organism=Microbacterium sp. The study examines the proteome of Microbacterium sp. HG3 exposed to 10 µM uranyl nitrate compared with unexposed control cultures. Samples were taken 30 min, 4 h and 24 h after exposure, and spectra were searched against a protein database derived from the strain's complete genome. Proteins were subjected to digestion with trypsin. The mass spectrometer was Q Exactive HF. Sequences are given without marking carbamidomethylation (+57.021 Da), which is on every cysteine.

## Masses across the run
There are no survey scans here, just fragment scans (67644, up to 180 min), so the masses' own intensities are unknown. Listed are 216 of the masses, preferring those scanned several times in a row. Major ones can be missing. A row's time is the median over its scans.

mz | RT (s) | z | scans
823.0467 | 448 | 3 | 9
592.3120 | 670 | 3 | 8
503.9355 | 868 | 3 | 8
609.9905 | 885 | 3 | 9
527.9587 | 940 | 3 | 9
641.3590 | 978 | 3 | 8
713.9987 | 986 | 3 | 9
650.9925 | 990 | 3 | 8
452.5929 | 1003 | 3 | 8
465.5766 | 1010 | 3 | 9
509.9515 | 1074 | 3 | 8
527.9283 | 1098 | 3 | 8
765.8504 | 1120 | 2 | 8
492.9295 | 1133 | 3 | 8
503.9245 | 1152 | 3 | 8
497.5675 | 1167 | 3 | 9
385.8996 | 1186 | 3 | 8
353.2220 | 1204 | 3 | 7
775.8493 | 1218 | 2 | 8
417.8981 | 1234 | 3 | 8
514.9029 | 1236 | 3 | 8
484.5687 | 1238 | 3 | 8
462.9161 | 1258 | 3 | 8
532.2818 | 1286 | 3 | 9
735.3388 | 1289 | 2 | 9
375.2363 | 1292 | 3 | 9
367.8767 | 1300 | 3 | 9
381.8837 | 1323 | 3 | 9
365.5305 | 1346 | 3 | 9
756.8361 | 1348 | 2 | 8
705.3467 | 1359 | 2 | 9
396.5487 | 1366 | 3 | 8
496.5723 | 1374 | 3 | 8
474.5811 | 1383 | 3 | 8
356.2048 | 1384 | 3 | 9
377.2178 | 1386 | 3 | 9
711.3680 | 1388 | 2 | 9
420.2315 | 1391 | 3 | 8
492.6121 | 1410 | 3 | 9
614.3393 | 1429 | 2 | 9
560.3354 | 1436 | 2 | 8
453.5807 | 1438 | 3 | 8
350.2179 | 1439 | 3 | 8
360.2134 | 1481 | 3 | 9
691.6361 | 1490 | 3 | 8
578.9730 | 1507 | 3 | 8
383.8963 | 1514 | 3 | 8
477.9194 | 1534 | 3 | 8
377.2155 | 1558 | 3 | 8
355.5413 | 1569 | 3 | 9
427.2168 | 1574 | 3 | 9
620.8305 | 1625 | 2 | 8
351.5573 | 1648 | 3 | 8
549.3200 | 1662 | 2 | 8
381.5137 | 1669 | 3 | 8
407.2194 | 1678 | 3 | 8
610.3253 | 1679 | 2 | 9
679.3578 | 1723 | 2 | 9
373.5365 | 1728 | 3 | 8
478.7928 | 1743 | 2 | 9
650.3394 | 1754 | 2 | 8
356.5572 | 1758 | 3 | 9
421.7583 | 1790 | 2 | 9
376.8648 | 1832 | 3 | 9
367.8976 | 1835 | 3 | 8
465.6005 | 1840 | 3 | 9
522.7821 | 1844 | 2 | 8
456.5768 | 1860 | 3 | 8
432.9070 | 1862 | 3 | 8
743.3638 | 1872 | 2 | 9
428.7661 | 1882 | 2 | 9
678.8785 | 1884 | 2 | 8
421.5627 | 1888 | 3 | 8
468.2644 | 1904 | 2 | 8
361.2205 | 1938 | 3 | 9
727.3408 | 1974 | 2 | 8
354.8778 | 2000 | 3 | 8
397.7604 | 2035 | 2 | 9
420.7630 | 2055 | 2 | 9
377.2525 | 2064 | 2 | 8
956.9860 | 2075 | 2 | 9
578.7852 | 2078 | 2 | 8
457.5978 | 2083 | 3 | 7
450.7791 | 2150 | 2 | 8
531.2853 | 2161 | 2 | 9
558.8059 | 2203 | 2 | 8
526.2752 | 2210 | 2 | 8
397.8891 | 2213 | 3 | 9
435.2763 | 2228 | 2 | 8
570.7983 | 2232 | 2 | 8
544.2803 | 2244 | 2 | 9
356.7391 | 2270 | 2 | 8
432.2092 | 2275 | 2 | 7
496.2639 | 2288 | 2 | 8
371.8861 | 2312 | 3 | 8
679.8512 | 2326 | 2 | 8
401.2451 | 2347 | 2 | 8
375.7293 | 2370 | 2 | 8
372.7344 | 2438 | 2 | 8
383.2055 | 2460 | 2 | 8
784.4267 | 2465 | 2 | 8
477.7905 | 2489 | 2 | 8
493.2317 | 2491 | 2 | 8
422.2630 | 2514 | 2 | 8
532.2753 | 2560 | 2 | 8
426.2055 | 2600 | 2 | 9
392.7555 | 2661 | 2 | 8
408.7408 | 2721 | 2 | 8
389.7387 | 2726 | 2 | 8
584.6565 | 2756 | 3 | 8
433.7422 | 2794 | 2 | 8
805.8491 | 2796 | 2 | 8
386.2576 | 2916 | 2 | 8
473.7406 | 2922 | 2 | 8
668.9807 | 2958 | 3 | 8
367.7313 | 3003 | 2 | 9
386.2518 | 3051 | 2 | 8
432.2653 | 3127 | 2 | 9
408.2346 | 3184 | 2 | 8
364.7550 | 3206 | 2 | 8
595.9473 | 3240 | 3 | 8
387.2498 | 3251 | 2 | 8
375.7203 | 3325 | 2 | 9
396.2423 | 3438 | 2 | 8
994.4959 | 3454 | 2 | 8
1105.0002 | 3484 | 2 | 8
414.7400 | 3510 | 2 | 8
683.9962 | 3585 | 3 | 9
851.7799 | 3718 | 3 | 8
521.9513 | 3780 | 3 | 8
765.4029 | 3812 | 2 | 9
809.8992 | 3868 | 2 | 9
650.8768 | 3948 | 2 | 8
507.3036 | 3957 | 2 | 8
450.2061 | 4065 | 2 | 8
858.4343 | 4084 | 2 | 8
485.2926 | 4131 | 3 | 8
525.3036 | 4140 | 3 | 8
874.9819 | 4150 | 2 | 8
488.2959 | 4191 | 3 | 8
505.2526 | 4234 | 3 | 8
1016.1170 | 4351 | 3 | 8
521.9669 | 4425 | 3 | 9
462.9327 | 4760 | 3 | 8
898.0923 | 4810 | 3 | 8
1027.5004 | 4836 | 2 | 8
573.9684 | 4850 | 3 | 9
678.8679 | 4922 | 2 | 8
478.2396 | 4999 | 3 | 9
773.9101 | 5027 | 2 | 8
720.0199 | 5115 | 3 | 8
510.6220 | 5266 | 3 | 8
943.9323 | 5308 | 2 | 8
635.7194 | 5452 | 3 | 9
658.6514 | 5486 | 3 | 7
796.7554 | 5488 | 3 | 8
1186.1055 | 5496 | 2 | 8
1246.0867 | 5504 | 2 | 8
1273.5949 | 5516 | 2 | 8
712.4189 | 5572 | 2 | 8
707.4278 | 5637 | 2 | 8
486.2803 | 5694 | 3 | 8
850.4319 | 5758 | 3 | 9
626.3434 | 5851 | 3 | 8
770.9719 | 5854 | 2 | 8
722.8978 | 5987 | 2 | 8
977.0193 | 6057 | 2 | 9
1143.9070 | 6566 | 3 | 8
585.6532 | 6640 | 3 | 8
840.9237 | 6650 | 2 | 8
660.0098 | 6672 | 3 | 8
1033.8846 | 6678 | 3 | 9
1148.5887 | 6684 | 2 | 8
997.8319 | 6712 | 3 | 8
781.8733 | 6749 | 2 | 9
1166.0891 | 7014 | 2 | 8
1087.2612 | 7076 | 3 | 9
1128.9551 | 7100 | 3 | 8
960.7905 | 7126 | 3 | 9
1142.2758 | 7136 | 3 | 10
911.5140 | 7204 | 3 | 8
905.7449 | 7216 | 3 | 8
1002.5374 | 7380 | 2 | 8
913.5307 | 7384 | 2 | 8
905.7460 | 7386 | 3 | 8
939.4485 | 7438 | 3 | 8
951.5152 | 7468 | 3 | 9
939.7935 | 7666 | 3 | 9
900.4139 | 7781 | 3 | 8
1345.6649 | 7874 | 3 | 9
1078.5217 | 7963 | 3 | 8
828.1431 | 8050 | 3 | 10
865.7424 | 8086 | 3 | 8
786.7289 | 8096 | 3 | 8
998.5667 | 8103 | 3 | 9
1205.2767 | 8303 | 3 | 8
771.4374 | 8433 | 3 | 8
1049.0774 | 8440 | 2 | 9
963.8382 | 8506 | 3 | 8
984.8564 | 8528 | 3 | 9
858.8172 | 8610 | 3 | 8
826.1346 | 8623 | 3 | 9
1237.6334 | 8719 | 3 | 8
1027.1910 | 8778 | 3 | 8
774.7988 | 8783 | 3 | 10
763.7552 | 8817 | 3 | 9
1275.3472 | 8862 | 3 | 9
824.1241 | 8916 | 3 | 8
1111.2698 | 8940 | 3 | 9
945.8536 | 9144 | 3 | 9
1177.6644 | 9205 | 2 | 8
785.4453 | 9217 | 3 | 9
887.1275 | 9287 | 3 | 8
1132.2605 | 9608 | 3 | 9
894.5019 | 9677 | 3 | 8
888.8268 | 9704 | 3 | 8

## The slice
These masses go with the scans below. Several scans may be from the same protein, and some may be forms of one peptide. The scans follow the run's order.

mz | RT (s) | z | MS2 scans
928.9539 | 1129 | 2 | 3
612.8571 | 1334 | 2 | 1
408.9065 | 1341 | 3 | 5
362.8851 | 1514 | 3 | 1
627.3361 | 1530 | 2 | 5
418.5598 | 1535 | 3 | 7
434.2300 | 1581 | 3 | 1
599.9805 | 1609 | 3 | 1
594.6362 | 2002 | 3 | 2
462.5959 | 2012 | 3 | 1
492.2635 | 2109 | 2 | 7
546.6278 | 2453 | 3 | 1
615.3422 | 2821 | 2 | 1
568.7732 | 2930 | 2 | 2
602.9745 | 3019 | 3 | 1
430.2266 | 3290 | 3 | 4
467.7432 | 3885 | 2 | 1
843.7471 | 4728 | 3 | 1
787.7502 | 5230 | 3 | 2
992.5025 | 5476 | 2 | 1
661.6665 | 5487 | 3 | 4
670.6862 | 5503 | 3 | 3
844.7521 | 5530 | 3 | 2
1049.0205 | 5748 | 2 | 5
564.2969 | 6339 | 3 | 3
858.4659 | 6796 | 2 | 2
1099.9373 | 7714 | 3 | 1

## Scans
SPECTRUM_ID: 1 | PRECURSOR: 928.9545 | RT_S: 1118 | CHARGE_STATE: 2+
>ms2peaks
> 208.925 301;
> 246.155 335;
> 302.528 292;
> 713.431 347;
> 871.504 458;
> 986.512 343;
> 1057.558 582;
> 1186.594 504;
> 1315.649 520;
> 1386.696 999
Peak labels: 246.155 (y2); 713.431 (y6); 871.504 (y8); 986.512 (y9); 1057.558 (y10); 1186.594 (y11); 1315.649 (y12); 1386.696 (y13)
Suggested sequence: AEQAAAEEADSAPKIEAR
Assignment confidence: 0.90
Also possible: none
Protein: DUF349 domain-containing protein (PWF71_08000, A0AAJ6ARF9, Microbacterium maritypicum)

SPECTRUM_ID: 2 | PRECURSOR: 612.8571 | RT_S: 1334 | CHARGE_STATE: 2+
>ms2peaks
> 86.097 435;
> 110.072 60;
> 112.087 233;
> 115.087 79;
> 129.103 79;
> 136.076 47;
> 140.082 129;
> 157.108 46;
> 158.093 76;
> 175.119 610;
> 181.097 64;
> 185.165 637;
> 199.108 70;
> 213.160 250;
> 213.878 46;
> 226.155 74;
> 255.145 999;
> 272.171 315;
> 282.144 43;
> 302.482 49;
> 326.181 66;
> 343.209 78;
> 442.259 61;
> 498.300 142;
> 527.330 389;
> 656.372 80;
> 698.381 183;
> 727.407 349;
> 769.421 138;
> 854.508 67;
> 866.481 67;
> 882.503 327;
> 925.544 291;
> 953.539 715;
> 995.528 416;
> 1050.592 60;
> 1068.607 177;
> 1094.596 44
Peak labels: 86.097 (immonium L/I); 112.087 (immonium R-NH3); 157.108 (y1-H2O); 158.093 (y1-NH3); 175.119 (y1); 185.165 (a2); 213.160 (b2); 255.145 (y2-NH3); 272.171 (y2); 326.181 (y3-NH3); 343.209 (y3); 442.259 (y8++); 498.300 (b4); 527.330 (y5); 656.372 (y6); 698.381 (b6); 727.407 (y7); 769.421 (b7); 854.508 (a8); 866.481 (y8-NH3); 882.503 (b8); 925.544 (a9); 953.539 (b9); 995.528 (y9-NH3); 1050.592 (b10); 1094.596 (y10-NH3)
Suggested sequence: LVERAEALAPR
Assignment confidence: 0.99
Also possible: none
Protein: DUF349 domain-containing protein (PWF71_08000, A0AAJ6ARF9, Microbacterium maritypicum)

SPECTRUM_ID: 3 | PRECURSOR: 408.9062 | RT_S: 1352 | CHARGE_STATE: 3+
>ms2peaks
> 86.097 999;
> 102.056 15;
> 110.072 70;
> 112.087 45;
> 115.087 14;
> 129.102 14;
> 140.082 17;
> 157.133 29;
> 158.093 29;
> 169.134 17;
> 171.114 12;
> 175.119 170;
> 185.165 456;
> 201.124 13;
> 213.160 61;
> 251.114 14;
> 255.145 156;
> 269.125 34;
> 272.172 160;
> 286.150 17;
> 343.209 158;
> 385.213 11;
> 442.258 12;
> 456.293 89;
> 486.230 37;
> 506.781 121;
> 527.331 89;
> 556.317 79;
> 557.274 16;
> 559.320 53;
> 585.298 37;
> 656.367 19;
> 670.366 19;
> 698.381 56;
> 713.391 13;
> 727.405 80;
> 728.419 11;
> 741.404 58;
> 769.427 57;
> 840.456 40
Same neutral mass as scan 2, in a different charge state and at about the same time. Recurring here: that scan's b7, y1, y2, y3, y5, y6, y7 and y8++.
Peak labels: 86.097 (immonium L/I); 102.056 (immonium E); 112.087 (immonium R-NH3); 158.093 (y1-NH3); 175.119 (y1); 185.165 (a2); 213.160 (b2); 255.145 (y2-NH3); 272.172 (y2); 286.150 (int ER); 343.209 (y3); 385.213 (b7++); 442.258 (y8++); 456.293 (y4); 486.230 (int ERAE); 506.781 (y9++); 527.331 (y5); 556.317 (y10++); 656.367 (y6); 698.381 (b6); 727.405 (y7); 769.427 (b7)
Suggested sequence: LVERAEALAPR
Assignment confidence: 0.99
Also possible: none
Protein: DUF349 domain-containing protein (PWF71_08000, A0AAJ6ARF9, Microbacterium maritypicum)

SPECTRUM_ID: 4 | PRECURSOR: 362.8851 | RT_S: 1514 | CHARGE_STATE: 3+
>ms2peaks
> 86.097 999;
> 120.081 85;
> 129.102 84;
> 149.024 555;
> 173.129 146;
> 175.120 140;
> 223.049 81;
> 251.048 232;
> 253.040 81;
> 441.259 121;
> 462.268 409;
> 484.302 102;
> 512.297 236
Peak labels: 86.097 (immonium L/I); 175.120 (y1); 441.259 (b4); 462.268 (y4); 484.302 (a5); 512.297 (b5)
Suggested sequence: RGLNAISLSR
Assignment confidence: 0.90
Also possible: none
Protein: Adenylosuccinate lyase (purB, A0ACD4BAY7, Microbacterium maritypicum)

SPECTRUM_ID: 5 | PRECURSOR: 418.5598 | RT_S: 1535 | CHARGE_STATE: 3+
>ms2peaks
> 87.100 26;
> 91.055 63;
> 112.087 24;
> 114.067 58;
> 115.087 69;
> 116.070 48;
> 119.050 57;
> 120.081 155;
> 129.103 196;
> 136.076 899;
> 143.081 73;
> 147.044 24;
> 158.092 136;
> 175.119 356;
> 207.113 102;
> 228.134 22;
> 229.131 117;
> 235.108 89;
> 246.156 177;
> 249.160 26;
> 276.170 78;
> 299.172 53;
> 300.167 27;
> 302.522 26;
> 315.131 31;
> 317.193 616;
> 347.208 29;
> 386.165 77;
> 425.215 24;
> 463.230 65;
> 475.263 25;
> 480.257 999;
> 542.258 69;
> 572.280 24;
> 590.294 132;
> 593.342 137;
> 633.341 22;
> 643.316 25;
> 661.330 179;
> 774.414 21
Peak labels: 112.087 (immonium R-NH3); 115.087 (int AA-CO); 120.081 (immonium F); 136.076 (immonium Y); 143.081 (int AA); 158.092 (y1-NH3); 175.119 (y1); 207.113 (int YA-CO); 229.131 (y2-NH3); 235.108 (int YA); 246.156 (y2); 276.170 (b2); 300.167 (y3-NH3); 315.131 (int AAGD); 317.193 (y3); 347.208 (b3); 463.230 (y4-NH3); 475.263 (b5); 480.257 (y4); 572.280 (b6-H2O); 590.294 (b6); 593.342 (y5); 643.316 (b7-H2O); 661.330 (b7); 774.414 (b8)
Suggested sequence: FKAAGDALYAAR
Assignment confidence: 0.95
Also possible: none
Protein: DUF349 domain-containing protein (PWF71_08000, A0AAJ6ARF9, Microbacterium maritypicum)

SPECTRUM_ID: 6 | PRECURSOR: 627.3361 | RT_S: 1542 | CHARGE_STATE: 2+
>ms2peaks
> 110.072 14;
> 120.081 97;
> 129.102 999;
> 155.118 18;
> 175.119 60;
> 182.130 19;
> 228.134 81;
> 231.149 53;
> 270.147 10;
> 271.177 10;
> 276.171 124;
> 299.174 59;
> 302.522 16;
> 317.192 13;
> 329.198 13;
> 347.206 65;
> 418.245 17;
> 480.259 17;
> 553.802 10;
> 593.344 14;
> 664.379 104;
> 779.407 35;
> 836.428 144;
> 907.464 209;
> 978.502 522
The same neutral mass as scan 5, at another charge and at about the same time. Shared peaks include that scan's b2, b3, y1, y3, y4 and y5.
Peak labels: 120.081 (immonium F); 175.119 (y1); 271.177 (int KAA); 276.171 (b2); 317.192 (y3); 329.198 (b3-H2O); 347.206 (b3); 418.245 (b4); 480.259 (y4); 553.802 (y11++); 593.344 (y5); 664.379 (y6); 779.407 (y7); 836.428 (y8); 907.464 (y9); 978.502 (y10)
Suggested sequence: FKAAGDALYAAR
Assignment confidence: 0.99
Also possible: none
Protein: DUF349 domain-containing protein (PWF71_08000, A0AAJ6ARF9, Microbacterium maritypicum)

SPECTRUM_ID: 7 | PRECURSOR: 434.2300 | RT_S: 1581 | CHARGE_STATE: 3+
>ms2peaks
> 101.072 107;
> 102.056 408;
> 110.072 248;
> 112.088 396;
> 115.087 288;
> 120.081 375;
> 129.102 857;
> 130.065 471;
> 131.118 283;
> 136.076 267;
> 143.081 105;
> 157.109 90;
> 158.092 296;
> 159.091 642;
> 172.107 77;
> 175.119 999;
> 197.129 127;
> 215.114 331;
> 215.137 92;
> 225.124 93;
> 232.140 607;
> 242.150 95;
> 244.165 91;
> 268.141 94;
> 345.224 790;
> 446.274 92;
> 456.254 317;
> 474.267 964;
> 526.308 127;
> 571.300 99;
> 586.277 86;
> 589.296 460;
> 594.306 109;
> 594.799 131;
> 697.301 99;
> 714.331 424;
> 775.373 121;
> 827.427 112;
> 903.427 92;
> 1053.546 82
Peak labels: 101.072 (immonium Q); 102.056 (immonium E); 112.088 (immonium R-NH3); 157.109 (y1-H2O); 158.092 (y1-NH3); 159.091 (immonium W); 175.119 (y1); 215.114 (y2-NH3); 225.124 (b2-NH3); 232.140 (y2); 242.150 (b2); 345.224 (y3); 456.254 (y4-H2O); 474.267 (y4); 526.308 (b4); 586.277 (int RQWD); 589.296 (y5); 594.306 (y9++); 775.373 (y6); 827.427 (b6); 903.427 (y7)
Suggested sequence: IQRQWDEIGR
Assignment confidence: 0.99
Also possible: none
Protein: DUF349 domain-containing protein (PWF71_08000, A0AAJ6ARF9, Microbacterium maritypicum)

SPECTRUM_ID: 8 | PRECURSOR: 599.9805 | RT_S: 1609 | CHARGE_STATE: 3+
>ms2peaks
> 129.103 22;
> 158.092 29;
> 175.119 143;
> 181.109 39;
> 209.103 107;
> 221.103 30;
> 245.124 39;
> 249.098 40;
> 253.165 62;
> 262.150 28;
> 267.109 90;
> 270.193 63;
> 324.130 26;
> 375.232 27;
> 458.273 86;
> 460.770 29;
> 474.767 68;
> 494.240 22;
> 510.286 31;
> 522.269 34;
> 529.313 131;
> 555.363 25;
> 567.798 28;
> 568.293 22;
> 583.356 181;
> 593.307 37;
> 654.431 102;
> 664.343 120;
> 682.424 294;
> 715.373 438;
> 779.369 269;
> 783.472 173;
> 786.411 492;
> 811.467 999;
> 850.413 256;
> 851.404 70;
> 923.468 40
Peak labels: 158.092 (y1-NH3); 175.119 (y1); 181.109 (int HA-CO); 209.103 (int HA); 245.124 (y2-NH3); 249.098 (int EH-H2O); 253.165 (b2-NH3); 262.150 (y2); 267.109 (int EH); 270.193 (b2); 324.130 (int HAD); 375.232 (y3); 458.273 (y4-CH4SO); 474.767 (b8++); 494.240 (y9++); 510.286 (b9++); 522.269 (y4); 529.313 (y5-CH4SO); 555.363 (a5); 567.798 (b10++); 583.356 (b5); 593.307 (y5); 654.431 (a6); 664.343 (y6); 682.424 (b6); 715.373 (y7-CH4SO); 779.369 (y7); 783.472 (a7); 786.411 (y8-CH4SO); 811.467 (b7); 850.413 (y8); 923.468 (y9-CH4SO)
Suggested sequence: LRELAVEHADAAM[+15.9949]LSR
Assignment confidence: 0.99
Also possible: none
Protein: Adenylosuccinate lyase (purB, A0ACD4BAY7, Microbacterium maritypicum)

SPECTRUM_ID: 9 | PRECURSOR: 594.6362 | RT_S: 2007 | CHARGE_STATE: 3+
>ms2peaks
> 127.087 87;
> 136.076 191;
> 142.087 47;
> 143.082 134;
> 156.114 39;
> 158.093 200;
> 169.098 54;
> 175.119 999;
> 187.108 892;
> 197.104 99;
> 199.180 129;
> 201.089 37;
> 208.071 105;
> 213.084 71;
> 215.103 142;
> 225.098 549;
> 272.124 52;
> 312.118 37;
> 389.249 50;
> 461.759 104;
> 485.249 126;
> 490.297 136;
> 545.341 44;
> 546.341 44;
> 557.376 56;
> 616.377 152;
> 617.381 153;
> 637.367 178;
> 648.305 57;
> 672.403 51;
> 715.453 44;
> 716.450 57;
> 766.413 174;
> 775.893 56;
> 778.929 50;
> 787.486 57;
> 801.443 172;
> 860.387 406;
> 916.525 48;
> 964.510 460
Peak labels: 136.076 (immonium Y); 158.093 (y1-NH3); 175.119 (y1); 187.108 (a2); 215.103 (b2); 312.118 (b3-NH3); 389.249 (y3); 461.759 (y7++); 485.249 (b4); 490.297 (y4); 637.367 (y5); 648.305 (b5); 766.413 (y6); 775.893 (y12-NH3++); 860.387 (b7)
Suggested sequence: DVNRYPDREFTTLR
Assignment confidence: 0.99
Also possible: none
Probably mixed in: SHYEDVLIGR [z=2] - 225.098 (b2); 557.376 (y5); 672.403 (y6); 801.443 (y7); 964.510 (y8)

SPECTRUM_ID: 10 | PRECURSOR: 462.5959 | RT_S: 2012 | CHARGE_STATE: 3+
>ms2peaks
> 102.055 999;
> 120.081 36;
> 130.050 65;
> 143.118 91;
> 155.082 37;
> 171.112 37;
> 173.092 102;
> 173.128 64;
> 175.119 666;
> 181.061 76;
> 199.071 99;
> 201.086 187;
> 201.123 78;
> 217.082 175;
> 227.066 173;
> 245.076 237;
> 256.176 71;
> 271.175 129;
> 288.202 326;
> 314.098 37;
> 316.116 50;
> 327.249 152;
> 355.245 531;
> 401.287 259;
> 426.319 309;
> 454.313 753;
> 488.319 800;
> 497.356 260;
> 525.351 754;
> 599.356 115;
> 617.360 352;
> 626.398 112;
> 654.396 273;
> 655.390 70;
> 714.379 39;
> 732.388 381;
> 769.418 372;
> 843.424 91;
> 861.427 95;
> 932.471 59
Peak labels: 102.055 (immonium E); 143.118 (int VA-CO); 171.112 (int VA); 173.092 (int AE-CO); 173.128 (int SL-CO); 175.119 (y1); 199.071 (int ES-H2O); 201.086 (int AE); 201.123 (int SL); 217.082 (int ES); 227.066 (int ED-H2O); 245.076 (int ED); 256.176 (b2); 271.175 (y2-NH3); 288.202 (y2); 316.116 (int AED); 327.249 (a3); 355.245 (b3); 401.287 (y3); 426.319 (a4); 454.313 (b4); 488.319 (y4); 497.356 (a5); 525.351 (b5); 599.356 (y5-H2O); 617.360 (y5); 626.398 (a6); 654.396 (b6); 714.379 (y6-H2O); 732.388 (y6); 769.418 (b7); 843.424 (y7-H2O); 861.427 (y7); 932.471 (y8)
Suggested sequence: RVVVAEDESLIR
Assignment confidence: 0.99
Also possible: none
Protein: Response regulator (NMQ05_09030, A0ACD4BCA7, Microbacterium maritypicum)

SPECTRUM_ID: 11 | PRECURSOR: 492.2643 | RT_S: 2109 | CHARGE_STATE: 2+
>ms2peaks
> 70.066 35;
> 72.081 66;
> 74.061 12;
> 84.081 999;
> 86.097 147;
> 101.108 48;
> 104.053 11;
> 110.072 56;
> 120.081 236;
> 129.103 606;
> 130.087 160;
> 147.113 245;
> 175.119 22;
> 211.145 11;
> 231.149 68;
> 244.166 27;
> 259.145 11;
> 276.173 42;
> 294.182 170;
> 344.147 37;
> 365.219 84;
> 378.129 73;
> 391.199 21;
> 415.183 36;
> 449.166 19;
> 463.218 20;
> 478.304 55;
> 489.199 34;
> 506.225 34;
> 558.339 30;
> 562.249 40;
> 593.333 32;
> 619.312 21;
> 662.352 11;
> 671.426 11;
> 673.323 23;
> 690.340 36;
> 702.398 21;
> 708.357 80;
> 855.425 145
Peak labels: 84.081 (immonium K-NH3); 86.097 (immonium L/I); 101.108 (a1); 120.081 (immonium F); 129.103 (y1-H2O); 130.087 (y1-NH3); 147.113 (y1); 259.145 (b2-NH3); 276.173 (b2); 294.182 (y2); 344.147 (int DDI); 365.219 (y3); 378.129 (int FDD); 391.199 (b3); 415.183 (int DDIA); 478.304 (y4); 489.199 (b4-NH3); 506.225 (b4); 593.333 (y5); 619.312 (b5); 673.323 (b6-NH3); 708.357 (y6); 855.425 (y7)
Suggested sequence: KFDDIAFK
Assignment confidence: 0.99
Also possible: none
Protein: DUF349 domain-containing protein (PWF71_08000, A0AAJ6ARF9, Microbacterium maritypicum)

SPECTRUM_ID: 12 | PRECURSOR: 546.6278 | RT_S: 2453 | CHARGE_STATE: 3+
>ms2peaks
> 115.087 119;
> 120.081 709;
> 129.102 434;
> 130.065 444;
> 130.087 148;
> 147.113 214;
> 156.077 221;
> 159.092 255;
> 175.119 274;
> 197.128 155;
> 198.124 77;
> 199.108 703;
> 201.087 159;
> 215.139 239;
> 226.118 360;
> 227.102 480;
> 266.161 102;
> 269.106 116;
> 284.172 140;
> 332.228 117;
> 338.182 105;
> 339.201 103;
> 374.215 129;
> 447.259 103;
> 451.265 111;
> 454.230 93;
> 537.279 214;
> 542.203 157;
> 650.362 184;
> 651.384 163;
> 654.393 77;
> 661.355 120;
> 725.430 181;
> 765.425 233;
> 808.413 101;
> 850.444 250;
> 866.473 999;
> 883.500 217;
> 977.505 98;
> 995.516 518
Peak labels: 129.102 (y1-H2O); 130.087 (y1-NH3); 147.113 (y1); 266.161 (y2-H2O); 284.172 (y2); 339.201 (int PQL); 454.230 (int PQLD); 654.393 (y5); 725.430 (y6); 866.473 (y8-NH3); 883.500 (y8)
Suggested sequence: MPQLDGISAAEKLHK
Assignment confidence: 0.90
Also possible: none
Protein: Response regulator (NMQ05_09030, A0ACD4BCA7, Microbacterium maritypicum)
Probably mixed in: HMGTDWTFDVDGKK [z=3] - 269.106 (b2); 332.228 (y3); 447.259 (y4); 542.203 (b5); 661.355 (y6)

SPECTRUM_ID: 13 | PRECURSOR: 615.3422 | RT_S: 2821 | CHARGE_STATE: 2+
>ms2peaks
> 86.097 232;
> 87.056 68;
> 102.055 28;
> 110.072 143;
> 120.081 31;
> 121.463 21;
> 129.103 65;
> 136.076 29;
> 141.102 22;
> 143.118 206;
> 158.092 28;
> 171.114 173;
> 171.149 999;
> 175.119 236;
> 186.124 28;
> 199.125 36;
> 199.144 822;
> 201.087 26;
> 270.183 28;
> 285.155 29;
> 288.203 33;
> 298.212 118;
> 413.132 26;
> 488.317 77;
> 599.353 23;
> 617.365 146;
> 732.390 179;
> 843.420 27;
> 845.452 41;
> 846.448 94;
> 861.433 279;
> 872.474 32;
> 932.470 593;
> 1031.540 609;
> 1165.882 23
Against scan 10, this peptide measures about 156.10 Da lighter. The peaks in common include scan 10's y1, y2, y4, y5, y6, y7 and y8. Moved by the same mass: that scan's b3 to 199.144 (b2 here), b4 to 298.212 (b3 here).
Peak labels: 86.097 (immonium L/I); 102.055 (immonium E); 143.118 (int VA-CO); 158.092 (y1-NH3); 171.114 (int VA); 171.149 (a2); 175.119 (y1); 199.144 (b2); 201.087 (int AE); 270.183 (int VVA); 288.203 (y2); 298.212 (b3); 488.317 (y4); 599.353 (y5-H2O); 617.365 (y5); 732.390 (y6); 843.420 (y7-H2O); 861.433 (y7); 932.470 (y8); 1031.540 (y9)
Suggested sequence: VVVAEDESLIR
Assignment confidence: 0.99
Also possible: none
Protein: Response regulator (NMQ05_09030, A0ACD4BCA7, Microbacterium maritypicum)

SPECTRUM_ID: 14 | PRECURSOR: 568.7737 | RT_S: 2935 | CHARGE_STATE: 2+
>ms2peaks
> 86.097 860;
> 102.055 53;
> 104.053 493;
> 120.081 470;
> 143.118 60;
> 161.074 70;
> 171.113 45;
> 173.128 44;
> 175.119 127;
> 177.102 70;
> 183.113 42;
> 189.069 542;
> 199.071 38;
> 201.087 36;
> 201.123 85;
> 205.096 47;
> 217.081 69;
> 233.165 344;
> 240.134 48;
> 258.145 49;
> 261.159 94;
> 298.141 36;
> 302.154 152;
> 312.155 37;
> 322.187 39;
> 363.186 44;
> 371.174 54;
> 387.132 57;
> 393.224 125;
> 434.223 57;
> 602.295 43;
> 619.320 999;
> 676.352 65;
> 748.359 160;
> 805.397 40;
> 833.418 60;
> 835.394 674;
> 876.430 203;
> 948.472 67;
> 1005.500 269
Peak labels: 86.097 (immonium L/I); 102.055 (immonium E); 104.053 (immonium M); 120.081 (immonium F); 143.118 (int GL-CO); 161.074 (a2); 171.113 (int GL); 173.128 (int LS-CO); 175.119 (y1); 183.113 (int LS-H2O); 189.069 (b2); 199.071 (int SE-H2O); 201.087 (int EA); 201.123 (int LS); 217.081 (int SE); 240.134 (int GLS-H2O); 258.145 (int GLS); 298.141 (int PEA); 302.154 (b3); 322.187 (y2); 371.174 (b4-H2O); 393.224 (y3); 602.295 (y5-NH3); 619.320 (y5); 748.359 (y6); 835.394 (y7); 948.472 (y8); 1005.500 (y9)
Suggested sequence: MGLSEPEAFR
Assignment confidence: 0.99
Also possible: none
Protein: Response regulator (NMQ05_09030, A0ACD4BCA7, Microbacterium maritypicum)
Probably mixed in: FLAELEASEK [z=2] - 261.159 (b2); 363.186 (y3); 434.223 (y4); 676.352 (y6); 805.397 (y7); 876.430 (y8)

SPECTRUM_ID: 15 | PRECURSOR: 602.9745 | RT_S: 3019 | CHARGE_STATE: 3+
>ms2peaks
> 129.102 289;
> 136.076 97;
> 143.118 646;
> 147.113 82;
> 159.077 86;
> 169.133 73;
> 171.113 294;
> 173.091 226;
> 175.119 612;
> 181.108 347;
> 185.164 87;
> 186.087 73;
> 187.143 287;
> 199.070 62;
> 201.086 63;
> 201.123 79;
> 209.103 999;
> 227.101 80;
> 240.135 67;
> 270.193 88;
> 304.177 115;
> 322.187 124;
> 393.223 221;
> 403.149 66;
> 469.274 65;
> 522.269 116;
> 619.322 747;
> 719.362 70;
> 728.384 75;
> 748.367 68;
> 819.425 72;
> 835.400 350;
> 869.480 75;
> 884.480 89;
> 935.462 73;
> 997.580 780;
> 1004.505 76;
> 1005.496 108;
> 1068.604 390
Compared with scan 14, this peptide measures about 670.37 Da heavier. Shared peaks include scan 14's y1, y2, y3, y5, y6, y7 and y9.
Peak labels: 143.118 (a2); 171.113 (b2); 175.119 (y1); 304.177 (y2-H2O); 322.187 (y2); 393.223 (y3); 522.269 (y4); 619.322 (y5); 748.367 (y6); 835.400 (y7); 1005.496 (y9)
Suggested sequence: GLLNEKM[+15.9949]GLSEPEAFR
Assignment confidence: 0.99
Also possible: none
Protein: Response regulator (NMQ05_09030, A0ACD4BCA7, Microbacterium maritypicum)

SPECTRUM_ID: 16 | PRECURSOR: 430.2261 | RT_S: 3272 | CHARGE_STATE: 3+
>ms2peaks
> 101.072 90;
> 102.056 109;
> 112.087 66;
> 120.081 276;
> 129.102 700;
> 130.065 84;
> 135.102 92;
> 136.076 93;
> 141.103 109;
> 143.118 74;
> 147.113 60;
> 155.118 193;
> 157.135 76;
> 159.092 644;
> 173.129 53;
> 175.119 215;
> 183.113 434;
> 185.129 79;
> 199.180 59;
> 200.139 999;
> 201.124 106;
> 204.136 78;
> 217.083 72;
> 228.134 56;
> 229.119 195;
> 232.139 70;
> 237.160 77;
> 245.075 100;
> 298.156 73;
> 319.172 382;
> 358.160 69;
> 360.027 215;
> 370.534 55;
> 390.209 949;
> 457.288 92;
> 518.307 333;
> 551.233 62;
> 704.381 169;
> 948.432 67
Peak labels: 102.056 (immonium E); 112.087 (immonium R-NH3); 159.092 (immonium W); 175.119 (y1); 200.139 (a2); 201.124 (int LD-CO); 217.083 (int DE-CO); 228.134 (b2); 229.119 (int LD); 232.139 (y2); 245.075 (int DE); 319.172 (y3); 358.160 (int LDE); 390.209 (y4); 518.307 (y5); 704.381 (y6)
Suggested sequence: NLLDEWKASGR
Assignment confidence: 0.50
Also possible: DLLDQWKASGR, probability 0.40
Protein: DUF349 domain-containing protein (PWF71_08000, A0AAJ6ARF9, Microbacterium maritypicum), if the peptide is right

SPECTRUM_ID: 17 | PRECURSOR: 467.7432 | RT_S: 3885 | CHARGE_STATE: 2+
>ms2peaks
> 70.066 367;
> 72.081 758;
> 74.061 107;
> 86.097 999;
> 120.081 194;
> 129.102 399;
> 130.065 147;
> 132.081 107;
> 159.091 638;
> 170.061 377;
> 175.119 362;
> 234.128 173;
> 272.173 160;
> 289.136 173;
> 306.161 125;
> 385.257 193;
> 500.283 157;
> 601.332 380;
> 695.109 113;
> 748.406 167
Peak labels: 70.066 (immonium P); 74.061 (immonium T); 86.097 (immonium L/I); 120.081 (immonium F); 159.091 (immonium W); 175.119 (y1); 272.173 (y2); 306.161 (a2); 385.257 (y3); 500.283 (y4); 601.332 (y5); 748.406 (y6)
Suggested sequence: WFTDLPR
Assignment confidence: 0.99
Also possible: none
Protein: Integral membrane protein (MLI01_02520, A0A4Y4B504, Microbacterium maritypicum)

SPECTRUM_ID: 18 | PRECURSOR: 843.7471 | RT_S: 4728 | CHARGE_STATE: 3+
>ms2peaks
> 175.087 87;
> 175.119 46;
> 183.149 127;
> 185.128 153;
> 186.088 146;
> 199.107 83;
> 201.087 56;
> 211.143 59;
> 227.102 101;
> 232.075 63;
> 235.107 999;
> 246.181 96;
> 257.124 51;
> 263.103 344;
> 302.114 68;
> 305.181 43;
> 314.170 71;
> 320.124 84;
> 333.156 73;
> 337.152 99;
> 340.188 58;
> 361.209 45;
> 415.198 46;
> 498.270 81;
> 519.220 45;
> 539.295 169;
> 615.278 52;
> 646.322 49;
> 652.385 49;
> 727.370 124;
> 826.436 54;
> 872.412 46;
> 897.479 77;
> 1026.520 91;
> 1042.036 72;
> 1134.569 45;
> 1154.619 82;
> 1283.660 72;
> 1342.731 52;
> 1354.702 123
Peak labels: 185.128 (int LA); 186.088 (int GQ); 201.087 (int AE); 235.107 (a2); 246.181 (y2); 257.124 (int GQA); 263.103 (b2); 302.114 (b3-H2O); 314.170 (int AEI); 320.124 (b3); 333.156 (int FGQ); 361.209 (y3); 415.198 (int IDW); 498.270 (y4); 519.220 (b5); 727.370 (y6); 826.436 (y7); 897.479 (y8); 1026.520 (y9); 1154.619 (y10); 1283.660 (y11); 1354.702 (y12)
Suggested sequence: DFGQAEIDWLAEKEAVTQHDVK
Assignment confidence: 0.99
Also possible: none
Protein: Adenylosuccinate lyase (purB, A0ACD4BAY7, Microbacterium maritypicum)

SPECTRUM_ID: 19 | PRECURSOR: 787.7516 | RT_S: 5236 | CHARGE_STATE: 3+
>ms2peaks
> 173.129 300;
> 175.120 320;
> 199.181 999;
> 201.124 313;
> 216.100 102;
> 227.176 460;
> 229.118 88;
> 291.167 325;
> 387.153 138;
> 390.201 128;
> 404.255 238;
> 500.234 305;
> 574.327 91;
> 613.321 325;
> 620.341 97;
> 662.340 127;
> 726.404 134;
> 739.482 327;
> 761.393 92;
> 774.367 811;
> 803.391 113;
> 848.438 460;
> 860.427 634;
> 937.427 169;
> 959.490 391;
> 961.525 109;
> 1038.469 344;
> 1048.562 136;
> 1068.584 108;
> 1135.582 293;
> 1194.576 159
Peak labels: 173.129 (int SL-CO); 199.181 (a2); 201.124 (int SL); 216.100 (int TN); 227.176 (b2); 229.118 (int VE); 291.167 (y3); 387.153 (int AEDA); 404.255 (y4); 613.321 (b6); 662.340 (y6); 726.404 (b7); 761.393 (y7); 848.438 (y8); 959.490 (y19-NH3++); 961.525 (y9); 1048.562 (y10); 1135.582 (y11)
Suggested sequence: IIAEDAILATNTSSLSVEEIGSK
Assignment confidence: 0.99
Also possible: none

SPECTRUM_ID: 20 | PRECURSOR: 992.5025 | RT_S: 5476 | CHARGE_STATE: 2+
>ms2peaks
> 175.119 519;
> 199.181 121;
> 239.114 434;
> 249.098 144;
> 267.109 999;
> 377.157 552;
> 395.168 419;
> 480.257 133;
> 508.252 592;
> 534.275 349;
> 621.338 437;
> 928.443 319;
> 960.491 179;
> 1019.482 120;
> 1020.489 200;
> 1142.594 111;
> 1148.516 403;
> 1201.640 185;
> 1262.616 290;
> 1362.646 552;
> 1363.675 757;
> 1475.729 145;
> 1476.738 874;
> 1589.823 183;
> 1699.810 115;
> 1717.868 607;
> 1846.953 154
Peak labels: 175.119 (y1); 239.114 (a2); 249.098 (b2-H2O); 267.109 (b2); 377.157 (b3-H2O); 395.168 (b3); 480.257 (a4); 508.252 (b4); 534.275 (y4); 621.338 (b5); 1019.482 (y9); 1020.489 (y9 isotope); 1148.516 (y10); 1362.646 (y12); 1475.729 (y13); 1476.738 (y13 isotope)
Suggested sequence: HEQIITLEAEVADMVER selected as M+1
Assignment confidence: 0.99
Also possible: none
Protein: Response regulator (NMQ05_09030, A0ACD4BCA7, Microbacterium maritypicum)

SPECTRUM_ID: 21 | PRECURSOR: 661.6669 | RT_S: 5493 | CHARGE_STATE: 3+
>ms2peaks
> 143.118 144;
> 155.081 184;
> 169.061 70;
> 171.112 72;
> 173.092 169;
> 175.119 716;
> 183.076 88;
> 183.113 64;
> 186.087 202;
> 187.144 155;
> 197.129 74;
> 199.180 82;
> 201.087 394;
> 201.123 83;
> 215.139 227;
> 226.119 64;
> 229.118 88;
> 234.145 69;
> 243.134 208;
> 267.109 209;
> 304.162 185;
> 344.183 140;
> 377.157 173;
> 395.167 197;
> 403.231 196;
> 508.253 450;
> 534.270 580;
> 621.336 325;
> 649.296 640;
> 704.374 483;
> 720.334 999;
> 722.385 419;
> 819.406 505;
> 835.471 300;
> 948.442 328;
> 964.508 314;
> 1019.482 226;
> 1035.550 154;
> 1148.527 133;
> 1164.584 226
Peak labels: 143.118 (int VA-CO); 171.112 (int VA); 173.092 (int EA-CO); 175.119 (y1); 183.076 (int EA-H2O); 187.144 (int IT-CO); 197.129 (int IT-H2O); 201.087 (int EA); 201.123 (int EV-CO); 215.139 (int IT); 229.118 (int EV); 243.134 (int LE); 267.109 (b2); 304.162 (y2); 344.183 (int TLE); 377.157 (b3-H2O); 395.167 (b3); 403.231 (y3); 508.253 (b4); 534.270 (y4); 621.336 (b5); 649.296 (y5); 704.374 (b6-H2O); 720.334 (y6); 722.385 (b6); 819.406 (y7); 835.471 (b7); 948.442 (y8); 964.508 (b8); 1019.482 (y9); 1035.550 (b9); 1148.527 (y10); 1164.584 (b10)
Suggested sequence: HEQIITLEAEVADMVER
Assignment confidence: 0.99
Also possible: none
Protein: Response regulator (NMQ05_09030, A0ACD4BCA7, Microbacterium maritypicum)

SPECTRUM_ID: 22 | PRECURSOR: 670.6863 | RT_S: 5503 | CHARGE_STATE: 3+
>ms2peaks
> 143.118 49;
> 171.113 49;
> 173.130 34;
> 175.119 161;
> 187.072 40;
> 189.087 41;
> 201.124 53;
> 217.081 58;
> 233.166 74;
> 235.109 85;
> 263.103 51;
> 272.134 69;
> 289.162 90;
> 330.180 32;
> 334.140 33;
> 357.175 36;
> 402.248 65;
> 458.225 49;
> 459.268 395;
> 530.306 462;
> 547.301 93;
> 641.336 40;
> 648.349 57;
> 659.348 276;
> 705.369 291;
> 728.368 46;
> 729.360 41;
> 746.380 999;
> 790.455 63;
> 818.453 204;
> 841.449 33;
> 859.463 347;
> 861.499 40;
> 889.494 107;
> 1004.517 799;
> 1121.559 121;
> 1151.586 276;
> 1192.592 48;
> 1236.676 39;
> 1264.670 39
Peak labels: 143.118 (int AV-CO); 171.113 (int AV); 173.130 (int VT-CO); 175.119 (y1); 187.072 (int AD); 189.087 (int SE-CO); 201.124 (int VT); 217.081 (int SE); 235.109 (int DF-CO); 263.103 (int DF); 272.134 (y2-NH3); 289.162 (y2); 330.180 (y6++); 334.140 (int ADF); 357.175 (int GLAD); 402.248 (y3); 459.268 (y4); 530.306 (y5); 547.301 (b5); 641.336 (y6-H2O); 648.349 (b6); 659.348 (y6); 705.369 (b7); 728.368 (y7-H2O); 729.360 (y7-NH3); 746.380 (y7); 790.455 (a8); 818.453 (b8); 841.449 (y8-H2O); 859.463 (y8); 861.499 (a9); 889.494 (b9); 1004.517 (b10); 1121.559 (y10); 1151.586 (b11); 1192.592 (y11); 1236.676 (a12); 1264.670 (b12)
Suggested sequence: YRGAVTGLADFLSEAGLNR
Assignment confidence: 0.99
Also possible: none
Protein: Adenylosuccinate lyase (purB, A0ACD4BAY7, Microbacterium maritypicum)

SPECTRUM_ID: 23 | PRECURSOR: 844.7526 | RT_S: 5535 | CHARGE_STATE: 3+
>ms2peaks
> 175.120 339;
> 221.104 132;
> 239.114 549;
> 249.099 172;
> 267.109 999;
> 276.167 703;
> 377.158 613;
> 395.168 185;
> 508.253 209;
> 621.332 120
Compared with scan 21, this peptide measures about 549.26 Da heavier. Shared peaks include scan 21's b2, b3, b4, b5 and y1.
Peak labels: 175.120 (y1); 239.114 (a2); 249.099 (b2-H2O); 267.109 (b2); 276.167 (y2); 377.158 (b3-H2O); 395.168 (b3); 508.253 (b4); 621.332 (b5)
Suggested sequence: HEQIITLEAEVADM[+15.9949]VERFETR
Assignment confidence: 0.90
Also possible: none
Protein: Response regulator (NMQ05_09030, A0ACD4BCA7, Microbacterium maritypicum)

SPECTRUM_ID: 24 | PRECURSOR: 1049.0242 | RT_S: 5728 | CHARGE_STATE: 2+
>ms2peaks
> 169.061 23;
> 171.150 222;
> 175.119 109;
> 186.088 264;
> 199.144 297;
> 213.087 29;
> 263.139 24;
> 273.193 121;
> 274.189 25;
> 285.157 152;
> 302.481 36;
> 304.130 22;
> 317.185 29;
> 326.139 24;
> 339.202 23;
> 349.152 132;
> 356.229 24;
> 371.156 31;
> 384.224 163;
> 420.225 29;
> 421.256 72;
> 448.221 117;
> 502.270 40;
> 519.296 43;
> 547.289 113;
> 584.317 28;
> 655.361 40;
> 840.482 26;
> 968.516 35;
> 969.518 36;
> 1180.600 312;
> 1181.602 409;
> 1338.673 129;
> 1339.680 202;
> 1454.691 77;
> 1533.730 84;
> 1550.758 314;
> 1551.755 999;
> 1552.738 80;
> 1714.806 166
Peak labels: 171.150 (a2); 175.119 (y1); 199.144 (b2); 274.189 (y2); 285.157 (int VGQ); 349.152 (int GQY); 356.229 (a4); 371.156 (int PDGT); 384.224 (b4); 421.256 (y3); 448.221 (int VGQY); 519.296 (a5); 547.289 (b5); 584.317 (y4); 655.361 (y5); 968.516 (y8); 969.518 (y8 isotope); 1180.600 (y10); 1181.602 (y10 isotope); 1338.673 (y12); 1339.680 (y12 isotope); 1533.730 (y14-NH3); 1550.758 (y14)
Suggested sequence: VVGQYPDGTPDEALAYFVR
Assignment confidence: 0.90
Also possible: none
Protein: DUF349 domain-containing protein (PWF71_08000, A0AAJ6ARF9, Microbacterium maritypicum)

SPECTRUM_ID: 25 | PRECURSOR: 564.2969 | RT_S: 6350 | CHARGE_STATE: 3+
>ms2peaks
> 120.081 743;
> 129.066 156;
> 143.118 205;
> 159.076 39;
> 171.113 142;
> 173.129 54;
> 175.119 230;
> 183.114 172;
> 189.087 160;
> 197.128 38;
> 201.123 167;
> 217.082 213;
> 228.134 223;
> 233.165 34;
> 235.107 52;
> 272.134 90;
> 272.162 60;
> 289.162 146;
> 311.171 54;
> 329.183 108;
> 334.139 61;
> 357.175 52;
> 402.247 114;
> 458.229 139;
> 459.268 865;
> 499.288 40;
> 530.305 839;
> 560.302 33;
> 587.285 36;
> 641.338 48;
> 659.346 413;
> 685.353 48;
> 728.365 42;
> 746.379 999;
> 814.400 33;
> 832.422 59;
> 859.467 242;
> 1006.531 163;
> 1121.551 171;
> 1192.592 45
Relative to scan 22, the neutral mass is about 319.17 Da lighter. The peaks in common include that scan's y3, y4, y5, y6, y7, y8, y10 and y11. Shifted by that mass: that scan's b5 to 228.134 (b3 here), b6 to 329.183 (b4 here), b8 to 499.288 (b6 here), b10 to 685.353 (b8 here), b11 to 832.422 (b9 here).
Peak labels: 120.081 (immonium F); 129.066 (b2); 143.118 (int AV-CO); 159.076 (int TG); 171.113 (int AV); 173.129 (int VT-CO); 175.119 (y1); 183.114 (int VT-H2O); 189.087 (int SE-CO); 201.123 (int VT); 217.082 (int SE); 228.134 (b3); 272.134 (y2-NH3); 272.162 (int AVT); 289.162 (y2); 311.171 (b4-H2O); 329.183 (b4); 334.139 (int ADF); 357.175 (int GLAD); 402.247 (y3); 459.268 (y4); 499.288 (b6); 530.305 (y5); 641.338 (y6-H2O); 659.346 (y6); 685.353 (b8); 728.365 (y7-H2O); 746.379 (y7); 832.422 (b9); 859.467 (y8); 1006.531 (y9); 1121.551 (y10); 1192.592 (y11)
Suggested sequence: GAVTGLADFLSEAGLNR
Assignment confidence: 0.99
Also possible: none
Protein: Adenylosuccinate lyase (purB, A0ACD4BAY7, Microbacterium maritypicum)

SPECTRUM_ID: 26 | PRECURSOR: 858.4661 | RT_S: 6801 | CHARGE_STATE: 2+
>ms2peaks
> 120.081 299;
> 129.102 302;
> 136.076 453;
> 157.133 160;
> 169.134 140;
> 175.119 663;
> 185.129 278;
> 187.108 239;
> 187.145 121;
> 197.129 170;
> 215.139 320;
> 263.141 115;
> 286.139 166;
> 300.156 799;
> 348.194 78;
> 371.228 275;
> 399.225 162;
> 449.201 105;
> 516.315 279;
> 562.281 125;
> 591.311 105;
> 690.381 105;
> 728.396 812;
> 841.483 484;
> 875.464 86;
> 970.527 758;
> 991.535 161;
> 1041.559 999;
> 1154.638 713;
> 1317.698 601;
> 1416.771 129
Peak labels: 136.076 (immonium Y); 157.133 (a2); 175.119 (y1); 185.129 (b2); 263.141 (int VY); 286.139 (int ADV); 300.156 (b3); 348.194 (int YLA); 371.228 (a4); 399.225 (b4); 449.201 (int ADVY); 516.315 (y4); 562.281 (b5); 728.396 (y6); 841.483 (y7); 875.464 (b8); 970.527 (y8); 1041.559 (y9); 1154.638 (y10); 1317.698 (y11); 1416.771 (y12)
Suggested sequence: LADVYLAEIPDLLDR
Assignment confidence: 0.99
Also possible: none

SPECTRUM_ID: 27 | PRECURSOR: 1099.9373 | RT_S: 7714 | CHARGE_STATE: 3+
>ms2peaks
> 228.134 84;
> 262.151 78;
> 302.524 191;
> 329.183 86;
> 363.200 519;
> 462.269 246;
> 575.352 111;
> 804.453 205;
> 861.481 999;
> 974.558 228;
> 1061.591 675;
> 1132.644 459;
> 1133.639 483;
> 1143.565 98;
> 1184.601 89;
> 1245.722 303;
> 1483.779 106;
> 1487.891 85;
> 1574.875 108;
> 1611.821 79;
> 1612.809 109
Peak labels: 228.134 (b2); 262.151 (y2); 329.183 (int ISGA); 363.200 (y3); 462.269 (y4); 575.352 (y5); 804.453 (y7); 861.481 (y8); 974.558 (y9); 1061.591 (y10); 1132.644 (y11); 1133.639 (y11 isotope); 1184.601 (b10); 1245.722 (y12); 1611.821 (b14)
Suggested sequence: INPIRFENAEANLEISGALLASLGQTLVTSR
Assignment confidence: 0.90
Also possible: none
Protein: Adenylosuccinate lyase (purB, A0ACD4BAY7, Microbacterium maritypicum)

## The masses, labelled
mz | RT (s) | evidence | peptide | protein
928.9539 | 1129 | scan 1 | AEQAAAEEADSAPKIEAR | DUF349 domain-containing protein (A0AAJ6ARF9)
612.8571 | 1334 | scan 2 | LVERAEALAPR | DUF349 domain-containing protein (A0AAJ6ARF9)
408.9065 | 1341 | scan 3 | LVERAEALAPR | DUF349 domain-containing protein (A0AAJ6ARF9)
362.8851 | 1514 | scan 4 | RGLNAISLSR | purB
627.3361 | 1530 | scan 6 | FKAAGDALYAAR | DUF349 domain-containing protein (A0AAJ6ARF9)
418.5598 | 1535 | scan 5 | FKAAGDALYAAR | DUF349 domain-containing protein (A0AAJ6ARF9)
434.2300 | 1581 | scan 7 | IQRQWDEIGR | DUF349 domain-containing protein (A0AAJ6ARF9)
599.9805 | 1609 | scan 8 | LRELAVEHADAAM[+15.9949]LSR | purB
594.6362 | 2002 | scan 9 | DVNRYPDREFTTLR | -
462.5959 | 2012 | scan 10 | RVVVAEDESLIR | Response regulator (A0ACD4BCA7)
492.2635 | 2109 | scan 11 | KFDDIAFK | DUF349 domain-containing protein (A0AAJ6ARF9)
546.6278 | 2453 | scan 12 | MPQLDGISAAEKLHK | Response regulator (A0ACD4BCA7)
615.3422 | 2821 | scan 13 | VVVAEDESLIR | Response regulator (A0ACD4BCA7)
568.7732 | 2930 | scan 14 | MGLSEPEAFR | Response regulator (A0ACD4BCA7)
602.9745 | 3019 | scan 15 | GLLNEKM[+15.9949]GLSEPEAFR | Response regulator (A0ACD4BCA7)
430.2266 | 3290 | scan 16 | NLLDEWKASGR (only a guess) | DUF349 domain-containing protein (A0AAJ6ARF9), if the peptide is right
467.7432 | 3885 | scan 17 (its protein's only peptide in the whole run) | WFTDLPR | Integral membrane protein (A0A4Y4B504) (rests on one peptide)
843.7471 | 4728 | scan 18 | DFGQAEIDWLAEKEAVTQHDVK | purB
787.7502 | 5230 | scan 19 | IIAEDAILATNTSSLSVEEIGSK | -
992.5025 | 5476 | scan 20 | HEQIITLEAEVADMVER selected as M+1 | Response regulator (A0ACD4BCA7)
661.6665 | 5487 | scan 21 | HEQIITLEAEVADMVER | Response regulator (A0ACD4BCA7)
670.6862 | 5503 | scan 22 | YRGAVTGLADFLSEAGLNR | purB
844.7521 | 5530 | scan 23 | HEQIITLEAEVADM[+15.9949]VERFETR | Response regulator (A0ACD4BCA7)
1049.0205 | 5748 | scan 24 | VVGQYPDGTPDEALAYFVR | DUF349 domain-containing protein (A0AAJ6ARF9)
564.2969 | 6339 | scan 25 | GAVTGLADFLSEAGLNR | purB
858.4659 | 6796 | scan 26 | LADVYLAEIPDLLDR | -
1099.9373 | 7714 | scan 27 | INPIRFENAEANLEISGALLASLGQTLVTSR | purB

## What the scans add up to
- Scans 1, 2, 3, 5, 6, 7, 11 and 24: 6 peptides of DUF349 domain-containing protein (PWF71_08000, A0AAJ6ARF9, Microbacterium maritypicum). These scans cover residues 68-94, 256-266, 299-328 and 354-363 of its 452 residues. Scan 16 may belong here too.
- Scans 4, 8, 18, 22, 25 and 27: 6 peptides of Adenylosuccinate lyase (purB, A0ACD4BAY7, Microbacterium maritypicum). These scans cover residues 19-37, 75-96, 155-170, 303-333 and 363-372 of its 460 residues.
- Scans 10, 12, 13, 14, 15, 20, 21 and 23: 7 peptides of Response regulator (NMQ05_09030, A0ACD4BCA7, Microbacterium maritypicum). These scans cover residues 18-29, 71-85, 135-155 and 163-178 of its 206 residues.